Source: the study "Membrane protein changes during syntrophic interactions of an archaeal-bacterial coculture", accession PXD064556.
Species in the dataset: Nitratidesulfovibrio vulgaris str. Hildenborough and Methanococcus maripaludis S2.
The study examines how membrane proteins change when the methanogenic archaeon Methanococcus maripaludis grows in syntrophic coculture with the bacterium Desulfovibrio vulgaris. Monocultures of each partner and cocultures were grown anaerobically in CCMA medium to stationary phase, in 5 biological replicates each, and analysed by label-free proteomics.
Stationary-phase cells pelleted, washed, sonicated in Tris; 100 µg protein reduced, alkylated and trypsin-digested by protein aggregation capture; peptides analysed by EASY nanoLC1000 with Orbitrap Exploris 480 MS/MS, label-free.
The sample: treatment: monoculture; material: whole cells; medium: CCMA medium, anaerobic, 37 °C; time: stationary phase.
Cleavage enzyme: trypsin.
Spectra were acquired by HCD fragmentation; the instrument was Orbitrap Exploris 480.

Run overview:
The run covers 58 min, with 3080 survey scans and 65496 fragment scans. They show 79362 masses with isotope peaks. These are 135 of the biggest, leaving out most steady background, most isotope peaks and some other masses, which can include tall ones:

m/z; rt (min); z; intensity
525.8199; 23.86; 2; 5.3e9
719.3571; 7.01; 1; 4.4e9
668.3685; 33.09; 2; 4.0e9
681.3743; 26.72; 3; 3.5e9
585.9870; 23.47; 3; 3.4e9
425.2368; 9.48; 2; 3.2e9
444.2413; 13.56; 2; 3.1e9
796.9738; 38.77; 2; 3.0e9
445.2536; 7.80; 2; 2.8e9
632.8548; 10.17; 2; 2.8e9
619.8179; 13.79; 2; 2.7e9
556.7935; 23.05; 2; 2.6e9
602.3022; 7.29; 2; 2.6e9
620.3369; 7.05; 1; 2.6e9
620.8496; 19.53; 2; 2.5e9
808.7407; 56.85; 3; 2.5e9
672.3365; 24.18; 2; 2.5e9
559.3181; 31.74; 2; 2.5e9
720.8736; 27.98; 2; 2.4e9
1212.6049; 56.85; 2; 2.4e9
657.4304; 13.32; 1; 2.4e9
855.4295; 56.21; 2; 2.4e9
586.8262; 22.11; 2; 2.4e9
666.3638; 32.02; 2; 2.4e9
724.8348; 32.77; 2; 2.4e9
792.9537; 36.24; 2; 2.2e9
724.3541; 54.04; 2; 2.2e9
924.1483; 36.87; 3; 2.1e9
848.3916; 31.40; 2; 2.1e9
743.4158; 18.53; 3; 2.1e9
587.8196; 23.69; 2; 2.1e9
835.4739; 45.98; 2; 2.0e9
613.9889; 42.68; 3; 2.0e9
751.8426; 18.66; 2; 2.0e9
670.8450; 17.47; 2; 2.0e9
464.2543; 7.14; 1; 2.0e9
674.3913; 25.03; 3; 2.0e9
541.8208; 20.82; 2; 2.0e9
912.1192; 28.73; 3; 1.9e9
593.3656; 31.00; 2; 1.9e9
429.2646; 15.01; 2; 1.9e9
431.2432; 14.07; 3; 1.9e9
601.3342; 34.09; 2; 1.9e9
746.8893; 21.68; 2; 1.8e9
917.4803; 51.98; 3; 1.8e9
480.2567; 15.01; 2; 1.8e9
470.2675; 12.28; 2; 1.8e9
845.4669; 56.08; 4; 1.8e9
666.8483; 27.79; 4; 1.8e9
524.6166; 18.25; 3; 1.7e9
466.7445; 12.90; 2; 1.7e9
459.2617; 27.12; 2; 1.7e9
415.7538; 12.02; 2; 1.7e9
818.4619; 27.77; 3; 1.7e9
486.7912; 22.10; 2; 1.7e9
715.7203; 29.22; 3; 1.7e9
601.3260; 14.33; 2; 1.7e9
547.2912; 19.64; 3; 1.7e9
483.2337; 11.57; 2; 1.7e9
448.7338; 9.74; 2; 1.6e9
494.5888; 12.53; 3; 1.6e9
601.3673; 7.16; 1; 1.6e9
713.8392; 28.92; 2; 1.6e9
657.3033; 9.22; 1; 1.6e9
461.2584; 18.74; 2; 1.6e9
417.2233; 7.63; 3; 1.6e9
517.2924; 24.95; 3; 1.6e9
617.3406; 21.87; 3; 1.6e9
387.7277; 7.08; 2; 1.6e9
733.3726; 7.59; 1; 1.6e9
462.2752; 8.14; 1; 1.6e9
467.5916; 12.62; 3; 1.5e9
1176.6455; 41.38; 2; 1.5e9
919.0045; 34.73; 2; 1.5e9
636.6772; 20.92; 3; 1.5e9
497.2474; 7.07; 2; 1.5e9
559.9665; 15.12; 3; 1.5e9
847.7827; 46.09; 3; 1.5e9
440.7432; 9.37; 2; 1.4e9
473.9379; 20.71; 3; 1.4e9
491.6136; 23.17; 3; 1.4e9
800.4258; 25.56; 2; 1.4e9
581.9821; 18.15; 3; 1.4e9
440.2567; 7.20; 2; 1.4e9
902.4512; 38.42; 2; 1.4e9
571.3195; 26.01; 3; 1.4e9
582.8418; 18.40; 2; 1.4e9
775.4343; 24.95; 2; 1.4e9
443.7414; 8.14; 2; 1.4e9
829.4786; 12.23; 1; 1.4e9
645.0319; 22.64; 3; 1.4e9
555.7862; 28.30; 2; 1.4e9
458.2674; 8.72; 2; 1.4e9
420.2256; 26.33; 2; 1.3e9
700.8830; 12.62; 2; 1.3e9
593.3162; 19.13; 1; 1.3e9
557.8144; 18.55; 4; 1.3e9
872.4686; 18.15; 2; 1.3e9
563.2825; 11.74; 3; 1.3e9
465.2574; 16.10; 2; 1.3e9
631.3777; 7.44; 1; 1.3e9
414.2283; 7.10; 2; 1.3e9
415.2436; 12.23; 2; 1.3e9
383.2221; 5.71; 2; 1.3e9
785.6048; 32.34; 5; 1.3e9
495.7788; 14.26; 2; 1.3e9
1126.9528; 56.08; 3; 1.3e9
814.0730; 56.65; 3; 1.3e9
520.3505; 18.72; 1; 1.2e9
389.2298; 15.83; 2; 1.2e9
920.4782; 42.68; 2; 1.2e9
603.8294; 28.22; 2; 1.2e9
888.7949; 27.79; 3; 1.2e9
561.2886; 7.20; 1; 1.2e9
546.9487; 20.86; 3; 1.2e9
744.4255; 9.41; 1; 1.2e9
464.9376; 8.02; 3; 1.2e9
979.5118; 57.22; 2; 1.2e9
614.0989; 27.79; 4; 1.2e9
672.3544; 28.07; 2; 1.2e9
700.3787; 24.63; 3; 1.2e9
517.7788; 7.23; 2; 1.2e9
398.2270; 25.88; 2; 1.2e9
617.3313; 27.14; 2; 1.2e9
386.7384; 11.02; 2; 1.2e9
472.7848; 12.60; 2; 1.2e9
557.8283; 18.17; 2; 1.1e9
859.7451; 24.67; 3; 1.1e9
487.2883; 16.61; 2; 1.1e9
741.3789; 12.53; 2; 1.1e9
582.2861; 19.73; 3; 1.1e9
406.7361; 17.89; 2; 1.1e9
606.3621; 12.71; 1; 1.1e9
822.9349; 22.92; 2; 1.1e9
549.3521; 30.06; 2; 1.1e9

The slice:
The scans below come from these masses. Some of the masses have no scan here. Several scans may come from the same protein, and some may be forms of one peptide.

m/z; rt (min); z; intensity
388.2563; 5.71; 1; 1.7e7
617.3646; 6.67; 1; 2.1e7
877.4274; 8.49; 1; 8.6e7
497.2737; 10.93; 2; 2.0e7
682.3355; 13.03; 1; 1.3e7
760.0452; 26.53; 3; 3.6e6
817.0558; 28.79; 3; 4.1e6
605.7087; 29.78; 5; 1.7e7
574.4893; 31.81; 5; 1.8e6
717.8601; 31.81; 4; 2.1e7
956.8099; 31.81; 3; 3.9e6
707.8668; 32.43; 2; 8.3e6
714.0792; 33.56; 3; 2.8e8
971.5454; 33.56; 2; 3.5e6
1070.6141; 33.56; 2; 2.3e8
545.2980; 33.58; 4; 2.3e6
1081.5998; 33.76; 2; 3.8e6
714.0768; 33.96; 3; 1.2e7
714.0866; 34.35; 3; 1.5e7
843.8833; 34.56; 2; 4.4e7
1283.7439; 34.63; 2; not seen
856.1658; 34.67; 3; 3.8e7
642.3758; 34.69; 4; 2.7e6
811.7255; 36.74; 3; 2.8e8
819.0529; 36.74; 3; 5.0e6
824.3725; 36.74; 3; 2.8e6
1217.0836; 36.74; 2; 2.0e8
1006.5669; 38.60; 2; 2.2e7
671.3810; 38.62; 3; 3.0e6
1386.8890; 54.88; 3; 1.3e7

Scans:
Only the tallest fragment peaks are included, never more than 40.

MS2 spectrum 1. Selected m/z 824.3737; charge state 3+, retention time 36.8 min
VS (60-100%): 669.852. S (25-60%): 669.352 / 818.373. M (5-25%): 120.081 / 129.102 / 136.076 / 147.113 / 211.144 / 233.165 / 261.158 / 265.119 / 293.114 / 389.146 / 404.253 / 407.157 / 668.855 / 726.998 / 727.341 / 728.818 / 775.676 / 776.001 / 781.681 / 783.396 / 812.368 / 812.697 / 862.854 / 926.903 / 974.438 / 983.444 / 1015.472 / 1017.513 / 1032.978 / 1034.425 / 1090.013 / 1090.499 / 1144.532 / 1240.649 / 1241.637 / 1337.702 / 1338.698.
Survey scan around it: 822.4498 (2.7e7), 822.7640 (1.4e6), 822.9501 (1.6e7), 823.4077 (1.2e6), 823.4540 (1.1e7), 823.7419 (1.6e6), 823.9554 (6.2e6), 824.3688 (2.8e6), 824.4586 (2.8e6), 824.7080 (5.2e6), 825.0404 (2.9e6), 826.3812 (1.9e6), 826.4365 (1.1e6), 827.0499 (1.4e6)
Shortlist:
1. EYNVLKENDALETMYSEIGSK + a calcium ion in place of two protons (+37.947 Da) (site open) [strong, 90%]
Source protein: Large ribosomal subunit protein eL20 (rpl18a, Q6M157)
Fragment ions:
818.373	parent-H2O(3+)
129.102	y1-H2O
983.444	y17(2+)
265.119	a2
926.903	y16(2+)
407.157	b3
136.076	Imm-Y
389.146	b3-H2O
783.396	y7
862.854	y15(2+)
728.818	b12(2+)
974.438	y17-H2O(2+)
293.114	b2
726.998	y19(3+)
147.113	y1
1032.978	y18(2+)
404.253	y4
1015.472	y9
1034.425	b17(2+)
1144.532	y10

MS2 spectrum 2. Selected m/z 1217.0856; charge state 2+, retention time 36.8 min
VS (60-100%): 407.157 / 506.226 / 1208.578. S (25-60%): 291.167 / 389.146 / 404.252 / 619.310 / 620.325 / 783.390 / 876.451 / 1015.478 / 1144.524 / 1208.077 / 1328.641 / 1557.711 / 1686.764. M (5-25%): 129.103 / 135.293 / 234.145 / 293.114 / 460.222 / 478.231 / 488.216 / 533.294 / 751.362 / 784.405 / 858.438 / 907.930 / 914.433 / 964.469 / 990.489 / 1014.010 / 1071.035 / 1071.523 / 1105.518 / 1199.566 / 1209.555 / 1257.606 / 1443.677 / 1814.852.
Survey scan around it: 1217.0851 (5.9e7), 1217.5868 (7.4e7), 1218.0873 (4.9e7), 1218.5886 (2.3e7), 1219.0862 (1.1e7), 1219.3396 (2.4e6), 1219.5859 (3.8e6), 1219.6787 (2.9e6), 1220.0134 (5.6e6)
Compared with scan 1, this peptide measures about 37.94 Da lighter. Shared peaks include that scan's b2, b3, y4, y7, y9 and y10. Moved by the same mass, divided by the ion's charge: that scan's y16(2+) to 907.930, y17(2+) to 964.469, y18(2+) to 1014.010.
Shortlist:
1. EYNVLKENDALETMYSEIGSK [very strong, 99%]
Source protein: Large ribosomal subunit protein eL20 (rpl18a, Q6M157)
Fragment ions:
1208.578	parent-NH3(2+)
407.157	b3
506.226	b4
1208.077	parent-H2O(2+)
291.167	y3
620.325	y6
404.252	y4
1015.478	y9
1144.524	y10
389.146	b3-H2O
1686.764	y15
783.390	y7
1328.641	y12
619.310	b5
1557.711	y14
876.451	b7
478.231	a4
914.433	y8
1814.852	y16
1257.606	y11
1105.518	b9
964.469	y17(2+)
907.930	y16(2+)
488.216	b4-H2O
129.103	y1-H2O
533.294	y5
858.438	b7-H2O
234.145	y2
1071.035	y19(2+)
1443.677	y13
751.362	b13-H2O(2+)
990.489	b8
293.114	b2
1014.010	y18(2+)

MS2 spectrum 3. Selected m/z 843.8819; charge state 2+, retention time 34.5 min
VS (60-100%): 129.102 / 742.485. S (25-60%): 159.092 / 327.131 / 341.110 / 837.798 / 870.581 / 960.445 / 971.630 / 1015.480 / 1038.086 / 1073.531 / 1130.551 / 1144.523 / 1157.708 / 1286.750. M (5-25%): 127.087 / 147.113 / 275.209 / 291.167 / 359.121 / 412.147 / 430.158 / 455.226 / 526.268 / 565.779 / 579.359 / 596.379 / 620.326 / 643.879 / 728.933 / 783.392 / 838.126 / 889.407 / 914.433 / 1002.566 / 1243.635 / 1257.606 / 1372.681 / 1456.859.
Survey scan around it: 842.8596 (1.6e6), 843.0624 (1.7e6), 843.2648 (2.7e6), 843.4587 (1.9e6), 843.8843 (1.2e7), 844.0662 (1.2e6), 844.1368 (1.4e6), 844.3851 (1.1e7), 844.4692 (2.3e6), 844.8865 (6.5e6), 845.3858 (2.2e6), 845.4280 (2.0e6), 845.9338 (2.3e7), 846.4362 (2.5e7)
Compared with scan 2, the neutral mass is about 746.41 Da lighter. Shared peaks include that scan's y3, y6, y7, y8, y9, y10 and y11. Moved by the same mass: scan 2's b9 to 359.121 (b3 here).
Shortlist:
1. ENDALETMYSEIGSK [very strong, 99%]
Source protein: Large ribosomal subunit protein eL20 (rpl18a, Q6M157)
Fragment ions:
129.102	y1-H2O
1144.523	y10
1015.480	y9
341.110	b3-H2O
412.147	b4-H2O
147.113	y1
1257.606	y11
783.392	y7
914.433	y8
620.326	y6
359.121	b3
291.167	y3
430.158	b4

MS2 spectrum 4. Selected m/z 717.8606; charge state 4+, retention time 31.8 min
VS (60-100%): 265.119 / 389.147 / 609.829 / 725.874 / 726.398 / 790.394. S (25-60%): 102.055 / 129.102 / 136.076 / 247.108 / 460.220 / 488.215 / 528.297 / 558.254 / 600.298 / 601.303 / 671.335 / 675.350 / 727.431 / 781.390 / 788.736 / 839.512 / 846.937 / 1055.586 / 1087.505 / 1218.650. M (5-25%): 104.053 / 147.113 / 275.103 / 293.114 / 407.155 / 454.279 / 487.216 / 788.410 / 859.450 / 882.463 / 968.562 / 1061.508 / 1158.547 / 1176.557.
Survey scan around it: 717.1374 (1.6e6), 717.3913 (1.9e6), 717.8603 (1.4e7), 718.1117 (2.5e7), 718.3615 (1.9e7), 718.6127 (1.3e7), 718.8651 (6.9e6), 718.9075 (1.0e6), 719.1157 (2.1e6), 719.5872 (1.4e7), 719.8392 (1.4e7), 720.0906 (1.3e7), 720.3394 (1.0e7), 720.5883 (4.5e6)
Relative to scan 2, this peptide measures about 435.26 Da heavier. Shared peaks include that scan's b2 and b3. Moved by the same mass: that scan's y4 to 839.512 (y8 here), y5 to 968.562 (y9 here), y6 to 1055.586 (y10 here), y7 to 1218.650 (y11 here).
Shortlist:
1. EYNVLKENDALETMYSEIGSKHAVK [very strong, 99%]
Source protein: Large ribosomal subunit protein eL20 (rpl18a, Q6M157)
Fragment ions:
790.394	y14(2+)
725.874	y13(2+)
265.119	a2
609.829	y11(2+)
389.147	b3-H2O
1055.586	y10
846.937	y15(2+)
136.076	Imm-Y
488.215	b4-H2O
675.350	y12(2+)
129.102	y1-H2O
781.390	y14-H2O(2+)
839.512	y8
1087.505	b9-H2O
528.297	y10(2+)
1218.650	y11
601.303	b5-H2O
102.055	a1
454.279	y4
275.103	b2-H2O
293.114	b2
788.410	y21(3+)
487.216	internal-KEND
147.113	y1
968.562	y9
407.155	b3
1061.508	y19(2+)
1158.547	b10-H2O
104.053	Imm-M
882.463	y16(2+)
1176.557	b10

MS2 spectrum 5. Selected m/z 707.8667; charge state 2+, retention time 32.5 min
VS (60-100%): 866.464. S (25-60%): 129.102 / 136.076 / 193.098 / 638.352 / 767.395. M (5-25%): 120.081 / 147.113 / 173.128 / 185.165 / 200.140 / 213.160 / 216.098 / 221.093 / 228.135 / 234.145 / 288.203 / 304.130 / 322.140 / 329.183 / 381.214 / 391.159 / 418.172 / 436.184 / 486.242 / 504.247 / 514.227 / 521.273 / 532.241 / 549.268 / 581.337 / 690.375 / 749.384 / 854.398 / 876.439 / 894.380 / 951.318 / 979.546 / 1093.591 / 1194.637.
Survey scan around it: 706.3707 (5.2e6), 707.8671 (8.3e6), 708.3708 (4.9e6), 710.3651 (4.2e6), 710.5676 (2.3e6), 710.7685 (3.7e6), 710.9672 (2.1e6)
Shortlist:
1. GYTNIVEGSIFSK [very strong, 99%]
Source protein: CGGC domain-containing protein (MMP0536, Q6LZT7)
Fragment ions:
866.464	y8
767.395	y7
193.098	a2
638.352	y6
129.102	y1-H2O
136.076	Imm-Y
381.214	y3
979.546	y9
216.098	internal-TN
221.093	b2
1093.591	y10
234.145	y2
532.241	b5-NH3
418.172	b4-H2O
549.268	b5
120.081	Imm-F
322.140	b3
147.113	y1
329.183	internal-TNI
749.384	y7-H2O
1194.637	y11
521.273	a5
304.130	b3-H2O
200.140	internal-NI-CO
185.165	internal-IV-CO
436.184	b4
228.135	internal-NI
213.160	internal-IV

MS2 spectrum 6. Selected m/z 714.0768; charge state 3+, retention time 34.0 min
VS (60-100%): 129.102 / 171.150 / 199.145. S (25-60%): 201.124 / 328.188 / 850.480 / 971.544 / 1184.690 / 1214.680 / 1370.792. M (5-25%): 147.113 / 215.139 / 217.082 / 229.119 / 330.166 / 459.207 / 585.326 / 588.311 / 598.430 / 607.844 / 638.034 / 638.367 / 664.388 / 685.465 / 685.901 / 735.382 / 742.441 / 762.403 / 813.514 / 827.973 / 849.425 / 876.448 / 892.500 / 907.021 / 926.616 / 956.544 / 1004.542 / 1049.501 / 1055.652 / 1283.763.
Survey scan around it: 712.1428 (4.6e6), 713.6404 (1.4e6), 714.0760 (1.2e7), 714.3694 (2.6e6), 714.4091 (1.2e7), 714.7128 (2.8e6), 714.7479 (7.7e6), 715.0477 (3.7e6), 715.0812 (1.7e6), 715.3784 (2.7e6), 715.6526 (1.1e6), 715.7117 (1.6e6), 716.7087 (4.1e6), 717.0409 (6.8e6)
Shortlist:
1. VVEISEISVEEIQSPILKK [very strong, 99%]
Source protein: Large ribosomal subunit protein eL20 (rpl18a, Q6M157)
Fragment ions:
171.150	a2
129.102	y1-H2O
199.145	b2
201.124	internal-IS
1370.792	y12
1184.690	y10
971.544	y17(2+)
850.480	y15(2+)
328.188	b3
685.465	y6
1055.652	y9
147.113	y1
742.441	y13(2+)
229.119	internal-VE
813.514	y7
907.021	y16(2+)
217.082	internal-SE
330.166	internal-EIS
459.207	internal-EISE
1283.763	y11
598.430	y5
685.901	y12(2+)
Probably co-isolated: SKGPVLPVSEVAENFGADVAR, charge 3, m/z 714.71; its peaks: y6 588.311, y7 735.382, y8 849.425, y10 1049.501

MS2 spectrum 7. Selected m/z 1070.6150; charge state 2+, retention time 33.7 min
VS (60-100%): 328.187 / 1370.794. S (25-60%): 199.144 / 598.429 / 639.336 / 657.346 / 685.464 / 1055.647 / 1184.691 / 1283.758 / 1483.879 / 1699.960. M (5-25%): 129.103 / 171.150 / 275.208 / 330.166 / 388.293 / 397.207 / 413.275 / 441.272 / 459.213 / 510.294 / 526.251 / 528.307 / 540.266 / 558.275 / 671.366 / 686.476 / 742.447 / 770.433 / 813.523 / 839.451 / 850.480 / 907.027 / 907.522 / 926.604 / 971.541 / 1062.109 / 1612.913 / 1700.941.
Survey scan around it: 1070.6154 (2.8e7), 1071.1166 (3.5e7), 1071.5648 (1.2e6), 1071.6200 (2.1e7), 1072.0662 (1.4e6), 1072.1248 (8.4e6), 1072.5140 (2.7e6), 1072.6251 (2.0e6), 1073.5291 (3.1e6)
The same neutral mass as scan 6, at another charge and at about the same time. Shared peaks include scan 6's y9, y10, y11, y12, y13(2+), y15(2+), y16(2+) and y17(2+).
Shortlist:
1. VVEISEISVEEIQSPILKK [very strong, 99%]
Source protein: Large ribosomal subunit protein eL20 (rpl18a, Q6M157)
Fragment ions:
1370.794	y12
328.187	b3
1184.691	y10
657.346	b6
199.144	b2
1483.879	y13
598.429	y5
639.336	b6-H2O
1283.758	y11
685.464	y6
1699.960	y15
1055.647	y9
441.272	b4
171.150	a2
770.433	b7
926.604	y8
813.523	y7
971.541	y17(2+)
907.522	y16(2+)+i
528.307	b5
275.208	y2
1612.913	y14
839.451	b8-H2O
850.480	y15(2+)
510.294	b5-H2O
330.166	internal-EIS
413.275	a4
388.293	y3
129.103	y1-H2O
907.027	y16(2+)
742.447	y13(2+)

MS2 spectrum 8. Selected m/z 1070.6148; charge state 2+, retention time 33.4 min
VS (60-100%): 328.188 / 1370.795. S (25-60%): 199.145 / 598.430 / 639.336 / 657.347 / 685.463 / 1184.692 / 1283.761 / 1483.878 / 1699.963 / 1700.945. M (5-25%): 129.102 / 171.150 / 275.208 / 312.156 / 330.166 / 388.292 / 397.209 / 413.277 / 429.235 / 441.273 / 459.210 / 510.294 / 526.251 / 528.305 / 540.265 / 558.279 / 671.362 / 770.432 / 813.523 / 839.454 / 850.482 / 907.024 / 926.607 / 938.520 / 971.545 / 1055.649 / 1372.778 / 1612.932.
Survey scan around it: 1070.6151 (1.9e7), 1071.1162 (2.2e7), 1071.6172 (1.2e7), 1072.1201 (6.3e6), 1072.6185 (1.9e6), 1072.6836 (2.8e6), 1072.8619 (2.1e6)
Same precursor as scan 7 and at about the same time. Recurring here: scan 7's y11, y12, y13, y14, y15, y15(2+), y16(2+) and y17(2+).
Shortlist:
1. VVEISEISVEEIQSPILKK [very strong, 99%]
Source protein: Large ribosomal subunit protein eL20 (rpl18a, Q6M157)
Fragment ions:
1370.795	y12
328.188	b3
1184.692	y10
199.145	b2
657.347	b6
598.430	y5
1483.878	y13
1283.761	y11
639.336	b6-H2O
1699.963	y15
685.463	y6
1055.649	y9
171.150	a2
441.273	b4
813.523	y7
926.607	y8
770.432	b7
528.305	b5
971.545	y17(2+)
1612.932	y14
275.208	y2
839.454	b8-H2O
330.166	internal-EIS
850.482	y15(2+)
510.294	b5-H2O
388.292	y3
312.156	internal-EIS-H2O
907.024	y16(2+)
459.210	internal-EISE
413.277	a4
129.102	y1-H2O
429.235	internal-VEIS
938.520	b9-H2O

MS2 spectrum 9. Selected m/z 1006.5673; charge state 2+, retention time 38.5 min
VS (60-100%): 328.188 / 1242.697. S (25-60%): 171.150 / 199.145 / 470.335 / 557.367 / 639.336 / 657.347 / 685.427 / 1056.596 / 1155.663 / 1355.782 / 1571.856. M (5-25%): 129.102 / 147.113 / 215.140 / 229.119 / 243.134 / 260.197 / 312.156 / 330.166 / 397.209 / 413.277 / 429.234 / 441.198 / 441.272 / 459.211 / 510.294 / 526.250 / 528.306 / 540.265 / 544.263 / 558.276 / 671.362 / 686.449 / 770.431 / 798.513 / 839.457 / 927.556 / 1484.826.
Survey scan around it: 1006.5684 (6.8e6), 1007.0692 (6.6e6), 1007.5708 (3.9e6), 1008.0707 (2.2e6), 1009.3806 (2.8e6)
Compared with scan 6, the neutral mass is about 128.09 Da lighter. Recurring here: that scan's b2, b3 and y1. Moved by the same mass: scan 6's y5 to 470.335 (y4 here), y6 to 557.367 (y5 here), y7 to 685.427 (y6 here), y9 to 927.556 (y8 here), y10 to 1056.596 (y9 here).
Shortlist:
1. VVEISEISVEEIQSPILK [very strong, 99%]
Source protein: Large ribosomal subunit protein eL20 (rpl18a, Q6M157)
Fragment ions:
1242.697	y11
328.188	b3
1056.596	y9
470.335	y4
199.145	b2
557.367	y5
1355.782	y12
1571.856	y14
657.347	b6
1155.663	y10
171.150	a2
685.427	y6
639.336	b6-H2O
927.556	y8
441.272	b4
798.513	y7
330.166	internal-EIS
770.431	b7
1484.826	y13
260.197	y2
129.102	y1-H2O
528.306	b5
312.156	internal-EIS-H2O
510.294	b5-H2O
229.119	internal-VE
459.211	internal-EISE
429.234	internal-VEIS
243.134	internal-EI
413.277	a4
147.113	y1
839.457	b8-H2O
215.140	internal-EI-CO

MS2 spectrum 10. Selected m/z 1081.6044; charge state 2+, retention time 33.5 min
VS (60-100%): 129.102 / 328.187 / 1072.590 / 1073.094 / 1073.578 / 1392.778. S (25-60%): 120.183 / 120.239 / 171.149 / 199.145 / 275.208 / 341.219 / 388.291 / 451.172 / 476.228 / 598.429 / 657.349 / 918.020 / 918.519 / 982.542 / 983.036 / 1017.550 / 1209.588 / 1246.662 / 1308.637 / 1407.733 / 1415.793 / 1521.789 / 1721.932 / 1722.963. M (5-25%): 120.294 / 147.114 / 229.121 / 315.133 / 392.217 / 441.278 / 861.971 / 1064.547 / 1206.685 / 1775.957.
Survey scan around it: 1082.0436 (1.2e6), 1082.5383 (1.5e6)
Compared with scan 7, the neutral mass is about 21.98 Da heavier. Recurring here: scan 7's b2, b3, b4, b6, y2, y3 and y5. Moved by the same mass, divided by the ion's charge: scan 7's y10 to 1206.685, y12 to 1392.778, y15 to 1721.932, y16(2+) to 918.020, y17(2+) to 982.542.
Shortlist:
1. VVEISEISVEEIQSPILKK and a sodium ion in place of a proton (+21.982 Da), position not fixed by the fragments [strong, 90%]
Source protein: Large ribosomal subunit protein eL20 (rpl18a, Q6M157)
Fragment ions:
129.102	y1-H2O
328.187	b3
1073.094	parent-NH3(2+)
1392.778	y12
1072.590	parent-H2O(2+)
275.208	y2
983.036	y17(2+)+i
199.145	b2
657.349	b6
388.291	y3
982.542	y17(2+)
918.519	y16(2+)+i
171.149	a2
1721.932	y15
598.429	y5
918.020	y16(2+)
1206.685	y10
441.278	b4
147.114	y1
229.121	internal-VE

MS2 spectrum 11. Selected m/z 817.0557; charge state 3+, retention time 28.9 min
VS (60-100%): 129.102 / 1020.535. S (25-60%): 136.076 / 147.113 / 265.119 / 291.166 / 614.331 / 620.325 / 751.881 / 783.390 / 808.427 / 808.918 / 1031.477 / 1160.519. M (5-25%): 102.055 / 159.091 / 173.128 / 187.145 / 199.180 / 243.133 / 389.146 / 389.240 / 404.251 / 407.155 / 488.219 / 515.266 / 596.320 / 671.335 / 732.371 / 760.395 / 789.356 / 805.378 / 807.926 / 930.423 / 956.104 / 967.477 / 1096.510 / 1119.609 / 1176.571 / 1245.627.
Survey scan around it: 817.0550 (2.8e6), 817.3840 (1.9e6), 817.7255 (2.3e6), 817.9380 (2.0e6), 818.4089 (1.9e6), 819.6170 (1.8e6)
Relative to scan 2, this peptide measures about 15.99 Da heavier. Shared peaks include that scan's b3, y3, y4, y6 and y7. Shifted by that mass: scan 2's y8 to 930.423, y9 to 1031.477, y10 to 1160.519.
Shortlist:
1. EYNVLKENDALETM[+15.9949]YSEIGSK [very strong, 99%]
Source protein: Large ribosomal subunit protein eL20 (rpl18a, Q6M157)
Fragment ions:
129.102	y1-H2O
783.390	y7
1031.477	y9
620.325	y6
1160.519	y10
265.119	a2
136.076	Imm-Y
147.113	y1
291.166	y3
930.423	y8
389.146	b3-H2O
404.251	y4
407.155	b3
1096.510	y10-CH4SO
967.477	y9-CH4SO
488.219	b4-H2O
102.055	a1

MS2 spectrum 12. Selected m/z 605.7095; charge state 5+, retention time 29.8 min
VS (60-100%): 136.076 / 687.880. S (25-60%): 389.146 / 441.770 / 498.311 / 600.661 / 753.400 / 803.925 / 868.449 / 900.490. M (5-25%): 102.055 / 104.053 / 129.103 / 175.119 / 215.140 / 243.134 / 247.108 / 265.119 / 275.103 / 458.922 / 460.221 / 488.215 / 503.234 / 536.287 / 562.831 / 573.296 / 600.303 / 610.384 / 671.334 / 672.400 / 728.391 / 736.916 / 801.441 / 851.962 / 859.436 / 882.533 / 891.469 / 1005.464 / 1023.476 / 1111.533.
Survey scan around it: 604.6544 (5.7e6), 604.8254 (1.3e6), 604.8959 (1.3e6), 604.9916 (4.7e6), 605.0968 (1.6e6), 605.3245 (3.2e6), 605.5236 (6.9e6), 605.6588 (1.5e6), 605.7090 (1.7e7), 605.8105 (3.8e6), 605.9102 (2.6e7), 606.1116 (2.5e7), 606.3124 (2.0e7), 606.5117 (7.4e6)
Relative to scan 4, the neutral mass is about 156.10 Da heavier. Shifted by that mass, divided by the ion's charge: that scan's y4 to 610.384 (y5 here), y11(2+) to 687.880 (y12(2+) here), y12(2+) to 753.400 (y13(2+) here), y13(2+) to 803.925 (y14(2+) here), y14(2+) to 868.449 (y15(2+) here).
Shortlist:
1. EYNVLKENDALETMYSEIGSKHAVKR [strong, 90%]
Source protein: Large ribosomal subunit protein eL20 (rpl18a, Q6M157)
Fragment ions:
687.880	y12(2+)
136.076	Imm-Y
803.925	y14(2+)
753.400	y13(2+)
389.146	b3-H2O
498.311	y9(2+)
441.770	y8(2+)
868.449	y15(2+)
265.119	a2
104.053	Imm-M
102.055	a1
562.831	y10(2+)
882.533	y8
610.384	y5
488.215	b4-H2O
175.119	y1
458.922	y12(3+)
859.436	b7-NH3
536.287	y14(3+)
215.140	internal-LE-CO
243.134	internal-LE
275.103	b2-H2O

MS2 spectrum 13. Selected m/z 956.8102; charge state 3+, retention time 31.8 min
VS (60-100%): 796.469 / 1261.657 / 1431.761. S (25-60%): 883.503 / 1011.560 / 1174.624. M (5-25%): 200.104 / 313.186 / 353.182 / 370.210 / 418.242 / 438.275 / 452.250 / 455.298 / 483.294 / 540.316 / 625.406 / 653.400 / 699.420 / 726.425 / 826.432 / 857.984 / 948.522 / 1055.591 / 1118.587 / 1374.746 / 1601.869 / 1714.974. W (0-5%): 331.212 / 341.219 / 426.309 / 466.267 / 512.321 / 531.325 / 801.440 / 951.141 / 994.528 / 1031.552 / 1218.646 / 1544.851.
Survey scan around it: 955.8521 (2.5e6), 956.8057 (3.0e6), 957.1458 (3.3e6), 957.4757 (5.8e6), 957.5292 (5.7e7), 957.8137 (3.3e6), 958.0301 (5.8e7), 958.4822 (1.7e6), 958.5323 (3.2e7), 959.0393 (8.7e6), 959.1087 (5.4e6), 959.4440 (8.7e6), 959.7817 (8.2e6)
Relative to scan 2, this peptide measures about 435.25 Da heavier. Moved by the same mass: that scan's y3 to 726.425 (y7 here), y6 to 1055.591 (y10 here), y7 to 1218.646 (y11 here).
Shortlist:
1. EYNVLKENDALETMYSEIGSKHAVK [weak, 60%]
Source protein: Large ribosomal subunit protein eL20 (rpl18a, Q6M157), if the peptide is right
Fragment ions:
726.425	y7
1055.591	y10
1218.646	y11
951.141	parent-NH3(3+)
Probably co-isolated: AQLGIGISYQSPPAISGVR, charge 2, m/z 957.53; its peaks: b2 200.104, b3 313.186, y3 331.212, b4 370.210, y4 418.242, b5 483.294, y5 531.325, b6 540.316, b7 653.400, y8 796.469, y9 883.503, y10 1011.560, b10 1031.552, b11 1118.587, y11 1174.624, y12 1261.657, y13 1374.746, y14 1431.761, y15 1544.851, y16 1601.869

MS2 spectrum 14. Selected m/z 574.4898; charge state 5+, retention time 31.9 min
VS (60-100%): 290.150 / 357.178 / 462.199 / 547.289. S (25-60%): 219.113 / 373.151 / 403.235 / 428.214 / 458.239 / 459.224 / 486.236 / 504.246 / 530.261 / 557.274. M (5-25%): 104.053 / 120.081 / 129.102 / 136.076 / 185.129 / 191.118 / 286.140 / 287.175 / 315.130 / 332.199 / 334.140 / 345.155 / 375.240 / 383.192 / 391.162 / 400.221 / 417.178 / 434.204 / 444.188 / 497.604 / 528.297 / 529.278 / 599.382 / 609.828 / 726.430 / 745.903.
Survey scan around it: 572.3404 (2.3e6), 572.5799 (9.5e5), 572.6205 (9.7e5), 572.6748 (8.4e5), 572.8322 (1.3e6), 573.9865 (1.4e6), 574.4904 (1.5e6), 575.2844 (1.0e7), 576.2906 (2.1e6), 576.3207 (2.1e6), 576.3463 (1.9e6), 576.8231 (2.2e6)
Shortlist:
1. EYNVLKENDALETMYSEIGSKHAVK [weak, 60%]
Source protein: Large ribosomal subunit protein eL20 (rpl18a, Q6M157), if the peptide is right
Fragment ions:
609.828	y11(2+)
129.102	y1-H2O
136.076	Imm-Y
528.297	y10(2+)
104.053	Imm-M
726.430	y7

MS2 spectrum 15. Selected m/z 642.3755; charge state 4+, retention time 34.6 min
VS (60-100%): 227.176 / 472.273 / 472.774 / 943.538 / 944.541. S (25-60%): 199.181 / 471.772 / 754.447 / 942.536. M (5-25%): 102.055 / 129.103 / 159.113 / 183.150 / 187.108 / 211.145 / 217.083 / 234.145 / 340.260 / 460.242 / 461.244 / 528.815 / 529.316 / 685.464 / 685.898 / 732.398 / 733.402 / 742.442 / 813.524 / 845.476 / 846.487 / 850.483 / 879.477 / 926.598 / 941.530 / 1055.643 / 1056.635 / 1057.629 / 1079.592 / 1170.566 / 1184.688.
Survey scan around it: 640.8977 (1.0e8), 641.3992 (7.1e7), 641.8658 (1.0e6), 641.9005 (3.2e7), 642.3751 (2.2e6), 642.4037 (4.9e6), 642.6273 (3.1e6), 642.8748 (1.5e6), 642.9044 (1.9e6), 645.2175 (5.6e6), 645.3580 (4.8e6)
Compared with scan 7, this peptide measures about 426.26 Da heavier. Recurring here: scan 7's y6, y7, y8, y9, y10, y13(2+) and y15(2+). Shifted by that mass: scan 7's b3 to 754.447 (b7 here).
Shortlist:
1. ANIKVVEISEISVEEIQSPILKK [strong, 90%]
Source protein: Large ribosomal subunit protein eL20 (rpl18a, Q6M157)
Fragment ions:
754.447	b7
685.898	y12(2+)
850.483	y15(2+)
742.442	y13(2+)
1184.688	y10
129.103	y1-H2O
813.524	y7
685.464	y6
1055.643	y9
102.055	Imm-E
926.598	y8
941.530	b17(2+)

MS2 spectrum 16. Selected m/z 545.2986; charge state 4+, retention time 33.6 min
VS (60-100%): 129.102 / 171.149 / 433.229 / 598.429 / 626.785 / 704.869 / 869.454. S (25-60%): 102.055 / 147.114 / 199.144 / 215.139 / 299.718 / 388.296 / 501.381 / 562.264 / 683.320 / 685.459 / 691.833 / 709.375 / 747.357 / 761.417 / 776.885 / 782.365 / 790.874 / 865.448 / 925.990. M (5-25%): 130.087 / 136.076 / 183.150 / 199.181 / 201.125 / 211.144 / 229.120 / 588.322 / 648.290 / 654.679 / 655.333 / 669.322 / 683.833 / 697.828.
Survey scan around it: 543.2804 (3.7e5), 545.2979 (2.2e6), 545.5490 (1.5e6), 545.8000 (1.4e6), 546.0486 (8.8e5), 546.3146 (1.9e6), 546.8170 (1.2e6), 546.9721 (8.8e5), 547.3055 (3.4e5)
Compared with scan 7, the neutral mass is about 37.95 Da heavier. Shared peaks include that scan's b2, y3, y5 and y6. Moved by the same mass, divided by the ion's charge: scan 7's y13(2+) to 761.417, y15(2+) to 869.454, y16(2+) to 925.990.
Shortlist:
1. VVEISEISVEEIQSPILKK, carrying a potassium ion in place of a proton (+37.956 Da) at an undetermined site [strong, 90%]
Source protein: Large ribosomal subunit protein eL20 (rpl18a, Q6M157)
Fragment ions:
171.149	a2
598.429	y5
704.869	y12(2+)
869.454	y15(2+)
129.102	y1-H2O
685.459	y6
299.718	y5(2+)
925.990	y16(2+)
199.144	b2
388.296	y3
501.381	y4
102.055	Imm-E
147.114	y1
761.417	y13(2+)
201.125	internal-IS
229.120	internal-VE
211.144	internal-PI
130.087	y1-NH3
183.150	internal-PI-CO

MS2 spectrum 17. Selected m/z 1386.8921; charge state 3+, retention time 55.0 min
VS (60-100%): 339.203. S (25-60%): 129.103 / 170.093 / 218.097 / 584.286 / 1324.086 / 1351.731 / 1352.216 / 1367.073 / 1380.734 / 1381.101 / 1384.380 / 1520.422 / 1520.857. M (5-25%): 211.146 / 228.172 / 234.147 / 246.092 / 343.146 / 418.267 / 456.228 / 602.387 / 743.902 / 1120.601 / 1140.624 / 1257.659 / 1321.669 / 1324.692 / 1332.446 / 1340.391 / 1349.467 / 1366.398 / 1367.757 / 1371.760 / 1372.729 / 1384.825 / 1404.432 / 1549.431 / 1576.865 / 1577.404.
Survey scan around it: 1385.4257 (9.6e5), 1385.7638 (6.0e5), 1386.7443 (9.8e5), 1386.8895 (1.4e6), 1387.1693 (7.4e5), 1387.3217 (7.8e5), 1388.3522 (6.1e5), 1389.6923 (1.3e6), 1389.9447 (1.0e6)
Shortlist: no confident match

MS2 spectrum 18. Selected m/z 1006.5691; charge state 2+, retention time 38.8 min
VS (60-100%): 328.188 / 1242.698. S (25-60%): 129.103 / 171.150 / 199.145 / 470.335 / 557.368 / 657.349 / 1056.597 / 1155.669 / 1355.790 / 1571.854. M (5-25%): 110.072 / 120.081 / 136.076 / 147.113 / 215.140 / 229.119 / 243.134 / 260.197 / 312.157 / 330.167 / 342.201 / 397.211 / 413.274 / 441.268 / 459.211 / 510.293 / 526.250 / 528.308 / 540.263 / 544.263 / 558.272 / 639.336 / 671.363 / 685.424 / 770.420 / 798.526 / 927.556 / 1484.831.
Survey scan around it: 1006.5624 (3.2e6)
The same precursor as scan 9 and at about the same time. Shared peaks include scan 9's y6, y8, y9, y10, y11, y12, y13 and y14.
Shortlist:
1. VVEISEISVEEIQSPILK [very strong, 99%]
Source protein: Large ribosomal subunit protein eL20 (rpl18a, Q6M157)
Fragment ions:
1242.698	y11
328.188	b3
470.335	y4
1056.597	y9
199.145	b2
557.368	y5
1355.790	y12
129.103	y1-H2O
1155.669	y10
1571.854	y14
171.150	a2
657.349	b6
639.336	b6-H2O
685.424	y6
927.556	y8
441.268	b4
1484.831	y13
147.113	y1
770.420	b7
229.119	internal-VE
312.157	internal-EIS-H2O
330.167	internal-EIS
528.308	b5
215.140	internal-EI-CO
459.211	internal-EISE
243.134	internal-EI
510.293	b5-H2O
260.197	y2
413.274	a4
342.201	internal-VEI

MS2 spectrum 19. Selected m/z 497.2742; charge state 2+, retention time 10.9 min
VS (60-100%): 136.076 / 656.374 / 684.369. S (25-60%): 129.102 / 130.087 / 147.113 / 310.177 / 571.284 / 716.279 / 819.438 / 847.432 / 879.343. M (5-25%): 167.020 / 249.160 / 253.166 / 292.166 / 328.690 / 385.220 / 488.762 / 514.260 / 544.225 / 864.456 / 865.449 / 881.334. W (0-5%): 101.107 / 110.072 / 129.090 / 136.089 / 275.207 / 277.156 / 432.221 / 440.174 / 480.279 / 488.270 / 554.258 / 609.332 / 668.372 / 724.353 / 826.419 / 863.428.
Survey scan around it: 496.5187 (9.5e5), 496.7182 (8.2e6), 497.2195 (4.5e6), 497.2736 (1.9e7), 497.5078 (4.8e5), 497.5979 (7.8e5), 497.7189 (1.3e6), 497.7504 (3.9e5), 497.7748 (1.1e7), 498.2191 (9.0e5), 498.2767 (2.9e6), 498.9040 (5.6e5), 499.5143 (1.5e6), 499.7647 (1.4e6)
Shortlist:
1. LRDEGIYK [very strong, 99%]
Source protein: CGGC domain-containing protein (MMP0536, Q6LZT7)
Fragment ions:
684.369	b6
136.076	Imm-Y
656.374	a6
847.432	b7
147.113	y1
129.102	y1-H2O
310.177	y2
819.438	a7
571.284	b5
130.087	y1-NH3
249.160	internal-IY-CO
385.220	b3
514.260	b4
292.166	y2-H2O
488.762	parent-NH3(2+)
253.166	b2-NH3
488.270	parent-H2O(2+)
724.353	y6
480.279	y4
277.156	internal-IY
554.258	b5-NH3
863.428	y7-NH3
432.221	y7-NH3(2+)
101.107	Imm-K

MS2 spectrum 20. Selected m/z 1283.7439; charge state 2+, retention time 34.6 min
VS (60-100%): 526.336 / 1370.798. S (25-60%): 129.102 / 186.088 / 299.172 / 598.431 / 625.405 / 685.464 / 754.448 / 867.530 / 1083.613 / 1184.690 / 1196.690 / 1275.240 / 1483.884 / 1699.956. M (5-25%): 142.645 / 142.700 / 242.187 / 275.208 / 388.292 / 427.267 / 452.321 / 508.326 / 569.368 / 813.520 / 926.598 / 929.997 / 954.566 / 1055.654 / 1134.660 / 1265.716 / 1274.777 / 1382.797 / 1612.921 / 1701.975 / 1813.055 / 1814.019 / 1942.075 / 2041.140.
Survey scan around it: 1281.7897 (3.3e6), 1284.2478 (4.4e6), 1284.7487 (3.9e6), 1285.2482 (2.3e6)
Same neutral mass as scan 15, in a different charge state and at about the same time. Shared peaks include scan 15's b7, y6, y7, y8, y9 and y10.
Shortlist:
1. ANIKVVEISEISVEEIQSPILKK [very strong, 99%]
Source protein: Large ribosomal subunit protein eL20 (rpl18a, Q6M157)
Fragment ions:
526.336	b5
1370.798	y12
625.405	b6
867.530	b8
1699.956	y15
1275.240	parent-NH3(2+)
754.448	b7
598.431	y5
186.088	b2
1196.690	b11
129.102	y1-H2O
299.172	b3
685.464	y6
1184.690	y10
1483.884	y13
1083.613	b10
427.267	b4
1942.075	y17
2041.140	y18
508.326	b5-H2O
242.187	internal-IK
954.566	b9
813.520	y7
1813.055	y16
1612.921	y14
926.598	y8
1055.654	y9
1134.660	y20(2+)
275.208	y2
388.292	y3
1265.716	b12-H2O
452.321	internal-PILK
1382.797	b13

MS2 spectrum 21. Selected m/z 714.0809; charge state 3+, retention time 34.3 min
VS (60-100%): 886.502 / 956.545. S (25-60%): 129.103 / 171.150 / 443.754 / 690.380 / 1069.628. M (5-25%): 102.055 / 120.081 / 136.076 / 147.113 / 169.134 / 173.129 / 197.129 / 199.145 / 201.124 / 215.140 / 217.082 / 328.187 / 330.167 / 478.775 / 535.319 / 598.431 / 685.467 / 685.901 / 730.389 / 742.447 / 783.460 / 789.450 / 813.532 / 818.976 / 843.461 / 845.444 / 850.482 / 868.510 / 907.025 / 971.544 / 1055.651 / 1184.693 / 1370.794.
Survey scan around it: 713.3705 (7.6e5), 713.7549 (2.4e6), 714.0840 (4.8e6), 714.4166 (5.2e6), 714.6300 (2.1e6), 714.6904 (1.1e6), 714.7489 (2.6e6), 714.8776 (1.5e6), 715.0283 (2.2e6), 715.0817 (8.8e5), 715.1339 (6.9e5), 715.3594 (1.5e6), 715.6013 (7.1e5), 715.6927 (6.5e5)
Same neutral mass as scan 7, at another charge. The peaks in common include scan 7's y6, y9, y10, y12, y13(2+), y15(2+), y16(2+) and y17(2+).
Shortlist:
1. VVEISEISVEEIQSPILKK [very strong, 99%]
Source protein: Large ribosomal subunit protein eL20 (rpl18a, Q6M157)
Fragment ions:
171.150	a2
129.103	y1-H2O
199.145	b2
1184.693	y10
1370.794	y12
850.482	y15(2+)
971.544	y17(2+)
328.187	b3
1055.651	y9
907.025	y16(2+)
598.431	y5
742.447	y13(2+)
685.901	y12(2+)
685.467	y6
147.113	y1
217.082	internal-SE
102.055	Imm-E
330.167	internal-EIS
Probably co-isolated: SLSQKADLLILAPVSANTLGK, charge 3, m/z 713.75; its peaks: b2 201.124, y7 690.380, y8 789.450, b8 843.461, y9 886.502, b9 956.545, b10 1069.628

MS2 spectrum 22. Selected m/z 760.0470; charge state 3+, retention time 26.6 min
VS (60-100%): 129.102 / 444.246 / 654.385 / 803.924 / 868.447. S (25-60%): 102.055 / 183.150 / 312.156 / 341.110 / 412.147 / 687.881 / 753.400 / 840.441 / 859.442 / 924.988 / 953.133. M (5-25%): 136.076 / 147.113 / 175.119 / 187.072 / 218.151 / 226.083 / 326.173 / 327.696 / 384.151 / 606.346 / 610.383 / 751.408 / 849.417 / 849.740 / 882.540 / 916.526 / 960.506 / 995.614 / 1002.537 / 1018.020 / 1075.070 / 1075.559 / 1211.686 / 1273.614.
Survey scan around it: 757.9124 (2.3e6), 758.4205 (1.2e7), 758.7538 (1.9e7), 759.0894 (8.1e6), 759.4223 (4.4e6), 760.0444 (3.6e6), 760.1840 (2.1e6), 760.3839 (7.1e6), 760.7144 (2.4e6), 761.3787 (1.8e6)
Against scan 12, this peptide measures about 746.39 Da lighter. The peaks in common include scan 12's y1, y5, y12(2+), y13(2+), y14(2+) and y15(2+).
Shortlist:
1. ENDALETMYSEIGSKHAVKR [very strong, 99%]
Source protein: Large ribosomal subunit protein eL20 (rpl18a, Q6M157)
Fragment ions:
868.447	y15(2+)
803.924	y14(2+)
924.988	y16(2+)
341.110	b3-H2O
412.147	b4-H2O
102.055	a1
859.442	y15-H2O(2+)
753.400	y13(2+)
687.881	y12(2+)
175.119	y1
960.506	y17(2+)
1018.020	y18(2+)
226.083	b2-H2O
136.076	Imm-Y
606.346	y11(2+)
1211.686	y11
187.072	internal-DA
610.383	y5
995.614	y9

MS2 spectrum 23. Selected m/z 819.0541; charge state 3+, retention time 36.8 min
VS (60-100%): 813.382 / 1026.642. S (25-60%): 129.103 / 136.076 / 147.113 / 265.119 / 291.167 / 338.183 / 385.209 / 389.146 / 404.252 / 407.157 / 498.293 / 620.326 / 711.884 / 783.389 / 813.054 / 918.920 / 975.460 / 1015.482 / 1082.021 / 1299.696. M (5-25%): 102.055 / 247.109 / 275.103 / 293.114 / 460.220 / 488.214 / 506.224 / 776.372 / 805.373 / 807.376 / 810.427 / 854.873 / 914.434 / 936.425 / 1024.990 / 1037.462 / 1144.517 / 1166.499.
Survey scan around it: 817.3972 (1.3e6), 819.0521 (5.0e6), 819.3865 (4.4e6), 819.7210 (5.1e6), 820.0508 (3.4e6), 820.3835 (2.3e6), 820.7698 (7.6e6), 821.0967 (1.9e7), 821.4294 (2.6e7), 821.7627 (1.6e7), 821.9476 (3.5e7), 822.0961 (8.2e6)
Relative to scan 2, the neutral mass is about 21.98 Da heavier. Shared peaks include scan 2's b3, b4, y3, y4, y6, y7, y8 and y9. Shifted by that mass, divided by the ion's charge: scan 2's y10 to 1166.499, y16(2+) to 918.920, y17(2+) to 975.460, y18(2+) to 1024.990, y19(2+) to 1082.021.
Shortlist:
1. EYNVLKENDALETMYSEIGSK plus a sodium ion in place of a proton (+21.982 Da), site not determined [strong, 90%]
Source protein: Large ribosomal subunit protein eL20 (rpl18a, Q6M157)
Fragment ions:
813.382	parent-NH3(3+)
265.119	a2
975.460	y17(2+)
129.103	y1-H2O
783.389	y7
407.157	b3
389.146	b3-H2O
813.054	parent-H2O(3+)
918.920	y16(2+)
1015.482	y9
136.076	Imm-Y
291.167	y3
404.252	y4
620.326	y6
147.113	y1
1082.021	y19(2+)
488.214	b4-H2O
914.434	y8
506.224	b4
854.873	y15(2+)
293.114	b2
102.055	a1
1024.990	y18(2+)
1166.499	y10
275.103	b2-H2O

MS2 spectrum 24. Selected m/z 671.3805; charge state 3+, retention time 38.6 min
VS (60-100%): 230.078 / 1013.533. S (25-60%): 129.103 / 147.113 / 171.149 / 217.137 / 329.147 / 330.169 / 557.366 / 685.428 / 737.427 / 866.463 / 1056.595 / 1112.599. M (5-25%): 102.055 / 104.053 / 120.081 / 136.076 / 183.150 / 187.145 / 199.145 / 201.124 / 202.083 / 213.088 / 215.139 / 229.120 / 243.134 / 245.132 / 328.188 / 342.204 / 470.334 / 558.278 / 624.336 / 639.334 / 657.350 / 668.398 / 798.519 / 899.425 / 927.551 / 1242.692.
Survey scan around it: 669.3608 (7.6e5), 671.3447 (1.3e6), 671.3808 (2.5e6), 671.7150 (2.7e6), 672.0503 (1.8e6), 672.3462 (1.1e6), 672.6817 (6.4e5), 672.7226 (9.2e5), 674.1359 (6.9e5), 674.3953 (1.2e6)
The same neutral mass as scan 9, at another charge and at about the same time. Recurring here: that scan's y1, y4, y5, y6, y7, y8, y9 and y11.
Shortlist:
1. VVEISEISVEEIQSPILK [very strong, 99%]
Source protein: Large ribosomal subunit protein eL20 (rpl18a, Q6M157)
Fragment ions:
129.103	y1-H2O
557.366	y5
685.428	y6
171.149	a2
1056.595	y9
330.169	internal-EIS
147.113	y1
470.334	y4
798.519	y7
927.551	y8
102.055	Imm-E
199.145	b2
657.350	b6
187.145	y3(2+)
668.398	y6-NH3
328.188	b3
1242.692	y11
342.204	internal-VEI
639.334	b6-H2O

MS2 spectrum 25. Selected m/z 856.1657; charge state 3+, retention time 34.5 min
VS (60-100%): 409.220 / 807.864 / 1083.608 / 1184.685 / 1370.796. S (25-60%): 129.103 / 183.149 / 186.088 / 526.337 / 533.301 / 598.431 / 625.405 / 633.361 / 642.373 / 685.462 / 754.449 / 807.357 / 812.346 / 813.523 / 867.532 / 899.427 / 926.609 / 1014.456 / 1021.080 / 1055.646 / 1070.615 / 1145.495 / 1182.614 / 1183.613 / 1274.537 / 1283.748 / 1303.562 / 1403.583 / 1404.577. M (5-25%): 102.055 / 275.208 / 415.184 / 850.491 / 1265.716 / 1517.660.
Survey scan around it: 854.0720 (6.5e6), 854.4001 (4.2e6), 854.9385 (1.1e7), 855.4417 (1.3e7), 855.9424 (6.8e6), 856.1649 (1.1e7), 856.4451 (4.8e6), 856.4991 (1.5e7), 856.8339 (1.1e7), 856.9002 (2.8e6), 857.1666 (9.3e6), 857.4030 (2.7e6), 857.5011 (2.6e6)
The same neutral mass as scan 20, at another charge and at about the same time. Shared peaks include scan 20's y2, y5, y6, y7, y8, y9, y10 and y12.
Shortlist:
1. ANIKVVEISEISVEEIQSPILKK [very strong, 99%]
Source protein: Large ribosomal subunit protein eL20 (rpl18a, Q6M157)
Fragment ions:
1184.685	y10
1083.608	b10
1370.796	y12
685.462	y6
186.088	b2
1055.646	y9
813.523	y7
129.103	y1-H2O
926.609	y8
867.532	b8
1283.748	y11
598.431	y5
754.449	b7
526.337	b5
642.373	b12(2+)
633.361	b12-H2O(2+)
1021.080	y18(2+)
1070.615	y19(2+)
533.301	b10-H2O(2+)
625.405	b6
275.208	y2
1265.716	b12-H2O
102.055	Imm-E

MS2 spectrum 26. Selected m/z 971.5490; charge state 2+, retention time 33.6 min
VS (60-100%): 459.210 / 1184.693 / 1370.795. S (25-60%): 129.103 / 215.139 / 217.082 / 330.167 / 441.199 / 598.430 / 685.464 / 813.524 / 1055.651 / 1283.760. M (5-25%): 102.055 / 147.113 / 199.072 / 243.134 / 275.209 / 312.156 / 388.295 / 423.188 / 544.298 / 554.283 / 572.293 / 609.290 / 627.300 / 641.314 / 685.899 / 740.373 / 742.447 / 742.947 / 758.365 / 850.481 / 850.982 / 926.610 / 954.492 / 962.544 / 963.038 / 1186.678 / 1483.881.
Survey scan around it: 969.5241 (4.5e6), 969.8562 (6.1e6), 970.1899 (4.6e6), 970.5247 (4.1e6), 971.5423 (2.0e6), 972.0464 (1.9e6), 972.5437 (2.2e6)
Against scan 6, this peptide measures about 198.13 Da lighter. The peaks in common include that scan's y7, y9, y10, y11, y12, y12(2+), y13(2+) and y15(2+).
Shortlist:
1. EISEISVEEIQSPILKK [very strong, 99%]
Source protein: Large ribosomal subunit protein eL20 (rpl18a, Q6M157)
Fragment ions:
1370.795	y12
1184.693	y10
459.210	b4
441.199	b4-H2O
215.139	a2
598.430	y5
1055.651	y9
1283.760	y11
685.464	y6
217.082	internal-SE
330.167	b3
129.103	y1-H2O
813.524	y7
243.134	b2
312.156	b3-H2O
926.610	y8
963.038	parent-NH3(2+)
850.982	y15(2+)+i
850.481	y15(2+)
1483.881	y13
199.072	internal-SE-H2O
572.293	b5
275.209	y2
641.314	b6-H2O
388.295	y3
544.298	a5
147.113	y1
962.544	parent-H2O(2+)
742.947	y13(2+)+i
554.283	b5-H2O
685.899	y12(2+)
102.055	a1
742.447	y13(2+)

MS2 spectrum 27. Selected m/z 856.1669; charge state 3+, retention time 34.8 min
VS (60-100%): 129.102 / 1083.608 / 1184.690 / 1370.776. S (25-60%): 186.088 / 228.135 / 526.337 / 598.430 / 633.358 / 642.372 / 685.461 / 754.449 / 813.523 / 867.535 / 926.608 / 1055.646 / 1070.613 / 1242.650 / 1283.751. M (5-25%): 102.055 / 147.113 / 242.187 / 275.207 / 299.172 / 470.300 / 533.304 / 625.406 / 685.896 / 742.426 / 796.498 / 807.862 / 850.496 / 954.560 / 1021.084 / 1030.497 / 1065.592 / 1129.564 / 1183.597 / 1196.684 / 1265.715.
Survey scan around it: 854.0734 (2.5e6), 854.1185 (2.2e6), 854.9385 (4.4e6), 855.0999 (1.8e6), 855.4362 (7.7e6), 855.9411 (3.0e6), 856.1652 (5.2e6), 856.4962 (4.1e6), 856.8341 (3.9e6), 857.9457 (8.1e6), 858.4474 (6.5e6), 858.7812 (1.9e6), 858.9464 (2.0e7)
The same precursor as scan 25 and at about the same time. The peaks in common include scan 25's y7, y8, y9, y10, y11, y12, y18(2+) and y19(2+).
Shortlist:
1. ANIKVVEISEISVEEIQSPILKK [very strong, 99%]
Source protein: Large ribosomal subunit protein eL20 (rpl18a, Q6M157)
Fragment ions:
129.102	y1-H2O
1184.690	y10
1083.608	b10
1370.776	y12
186.088	b2
813.523	y7
685.461	y6
1055.646	y9
228.135	internal-NI
867.535	b8
926.608	y8
1283.751	y11
598.430	y5
642.372	b12(2+)
526.337	b5
1070.613	y19(2+)
633.358	b12-H2O(2+)
754.449	b7
1021.084	y18(2+)
625.406	b6
147.113	y1
242.187	internal-IK
533.304	b10-H2O(2+)
275.207	y2
954.560	b9
102.055	Imm-E
1196.684	b11
1265.715	b12-H2O
796.498	y7-NH3
850.496	parent-NH3(3+)
685.896	y12(2+)
1065.592	b10-H2O
299.172	b3

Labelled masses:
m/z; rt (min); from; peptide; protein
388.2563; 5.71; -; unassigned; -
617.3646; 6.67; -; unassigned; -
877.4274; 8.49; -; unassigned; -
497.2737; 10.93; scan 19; LRDEGIYK; CGGC domain-containing protein (Q6LZT7)
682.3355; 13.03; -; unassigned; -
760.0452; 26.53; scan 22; ENDALETMYSEIGSKHAVKR; rpl18a
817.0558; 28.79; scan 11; EYNVLKENDALETM[+15.9949]YSEIGSK; rpl18a
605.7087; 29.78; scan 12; EYNVLKENDALETMYSEIGSKHAVKR; rpl18a
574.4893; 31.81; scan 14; EYNVLKENDALETMYSEIGSKHAVK (uncertain); rpl18a, if the peptide is right
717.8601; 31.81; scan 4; EYNVLKENDALETMYSEIGSKHAVK; rpl18a
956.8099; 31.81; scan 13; EYNVLKENDALETMYSEIGSKHAVK (uncertain); rpl18a, if the peptide is right
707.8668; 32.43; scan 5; GYTNIVEGSIFSK; CGGC domain-containing protein (Q6LZT7)
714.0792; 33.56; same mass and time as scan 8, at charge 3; VVEISEISVEEIQSPILKK; rpl18a
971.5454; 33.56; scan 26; EISEISVEEIQSPILKK; rpl18a
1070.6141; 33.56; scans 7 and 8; VVEISEISVEEIQSPILKK; rpl18a
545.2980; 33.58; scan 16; VVEISEISVEEIQSPILKK plus a potassium ion in place of a proton (+37.956 Da), site not determined; rpl18a
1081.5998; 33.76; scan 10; VVEISEISVEEIQSPILKK with a sodium ion in place of a proton (+21.982 Da); the site is not settled; rpl18a
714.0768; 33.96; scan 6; VVEISEISVEEIQSPILKK; rpl18a
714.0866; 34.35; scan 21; VVEISEISVEEIQSPILKK; rpl18a
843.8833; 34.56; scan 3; ENDALETMYSEIGSK; rpl18a
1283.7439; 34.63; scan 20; ANIKVVEISEISVEEIQSPILKK; rpl18a
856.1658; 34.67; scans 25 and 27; ANIKVVEISEISVEEIQSPILKK; rpl18a
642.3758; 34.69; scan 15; ANIKVVEISEISVEEIQSPILKK; rpl18a
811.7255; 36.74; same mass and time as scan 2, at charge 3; EYNVLKENDALETMYSEIGSK; rpl18a
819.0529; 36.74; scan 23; EYNVLKENDALETMYSEIGSK, carrying a sodium ion in place of a proton (+21.982 Da) at an undetermined site; rpl18a
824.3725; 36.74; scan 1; EYNVLKENDALETMYSEIGSK plus a calcium ion in place of two protons (+37.947 Da), site not determined; rpl18a
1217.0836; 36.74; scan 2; EYNVLKENDALETMYSEIGSK; rpl18a
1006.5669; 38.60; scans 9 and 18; VVEISEISVEEIQSPILK; rpl18a
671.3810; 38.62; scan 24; VVEISEISVEEIQSPILK; rpl18a
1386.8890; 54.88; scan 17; unassigned; -

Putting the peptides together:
- Scans 1, 2, 3, 4, 6, 7, 8, 9, 10, 11, 12, 15, 16, 18, 20, 21, 22, 23, 24, 25, 26 and 27: 9 peptides of Large ribosomal subunit protein eL20 (rpl18a, Q6M157). These scans cover residues 23-71 of its 76 residues. Scans 13 and 14 may belong here too.
- Scans 5 and 19: 2 peptides of CGGC domain-containing protein (MMP0536, Q6LZT7). These scans cover residues 110-122 and 127-134 of its 137 residues.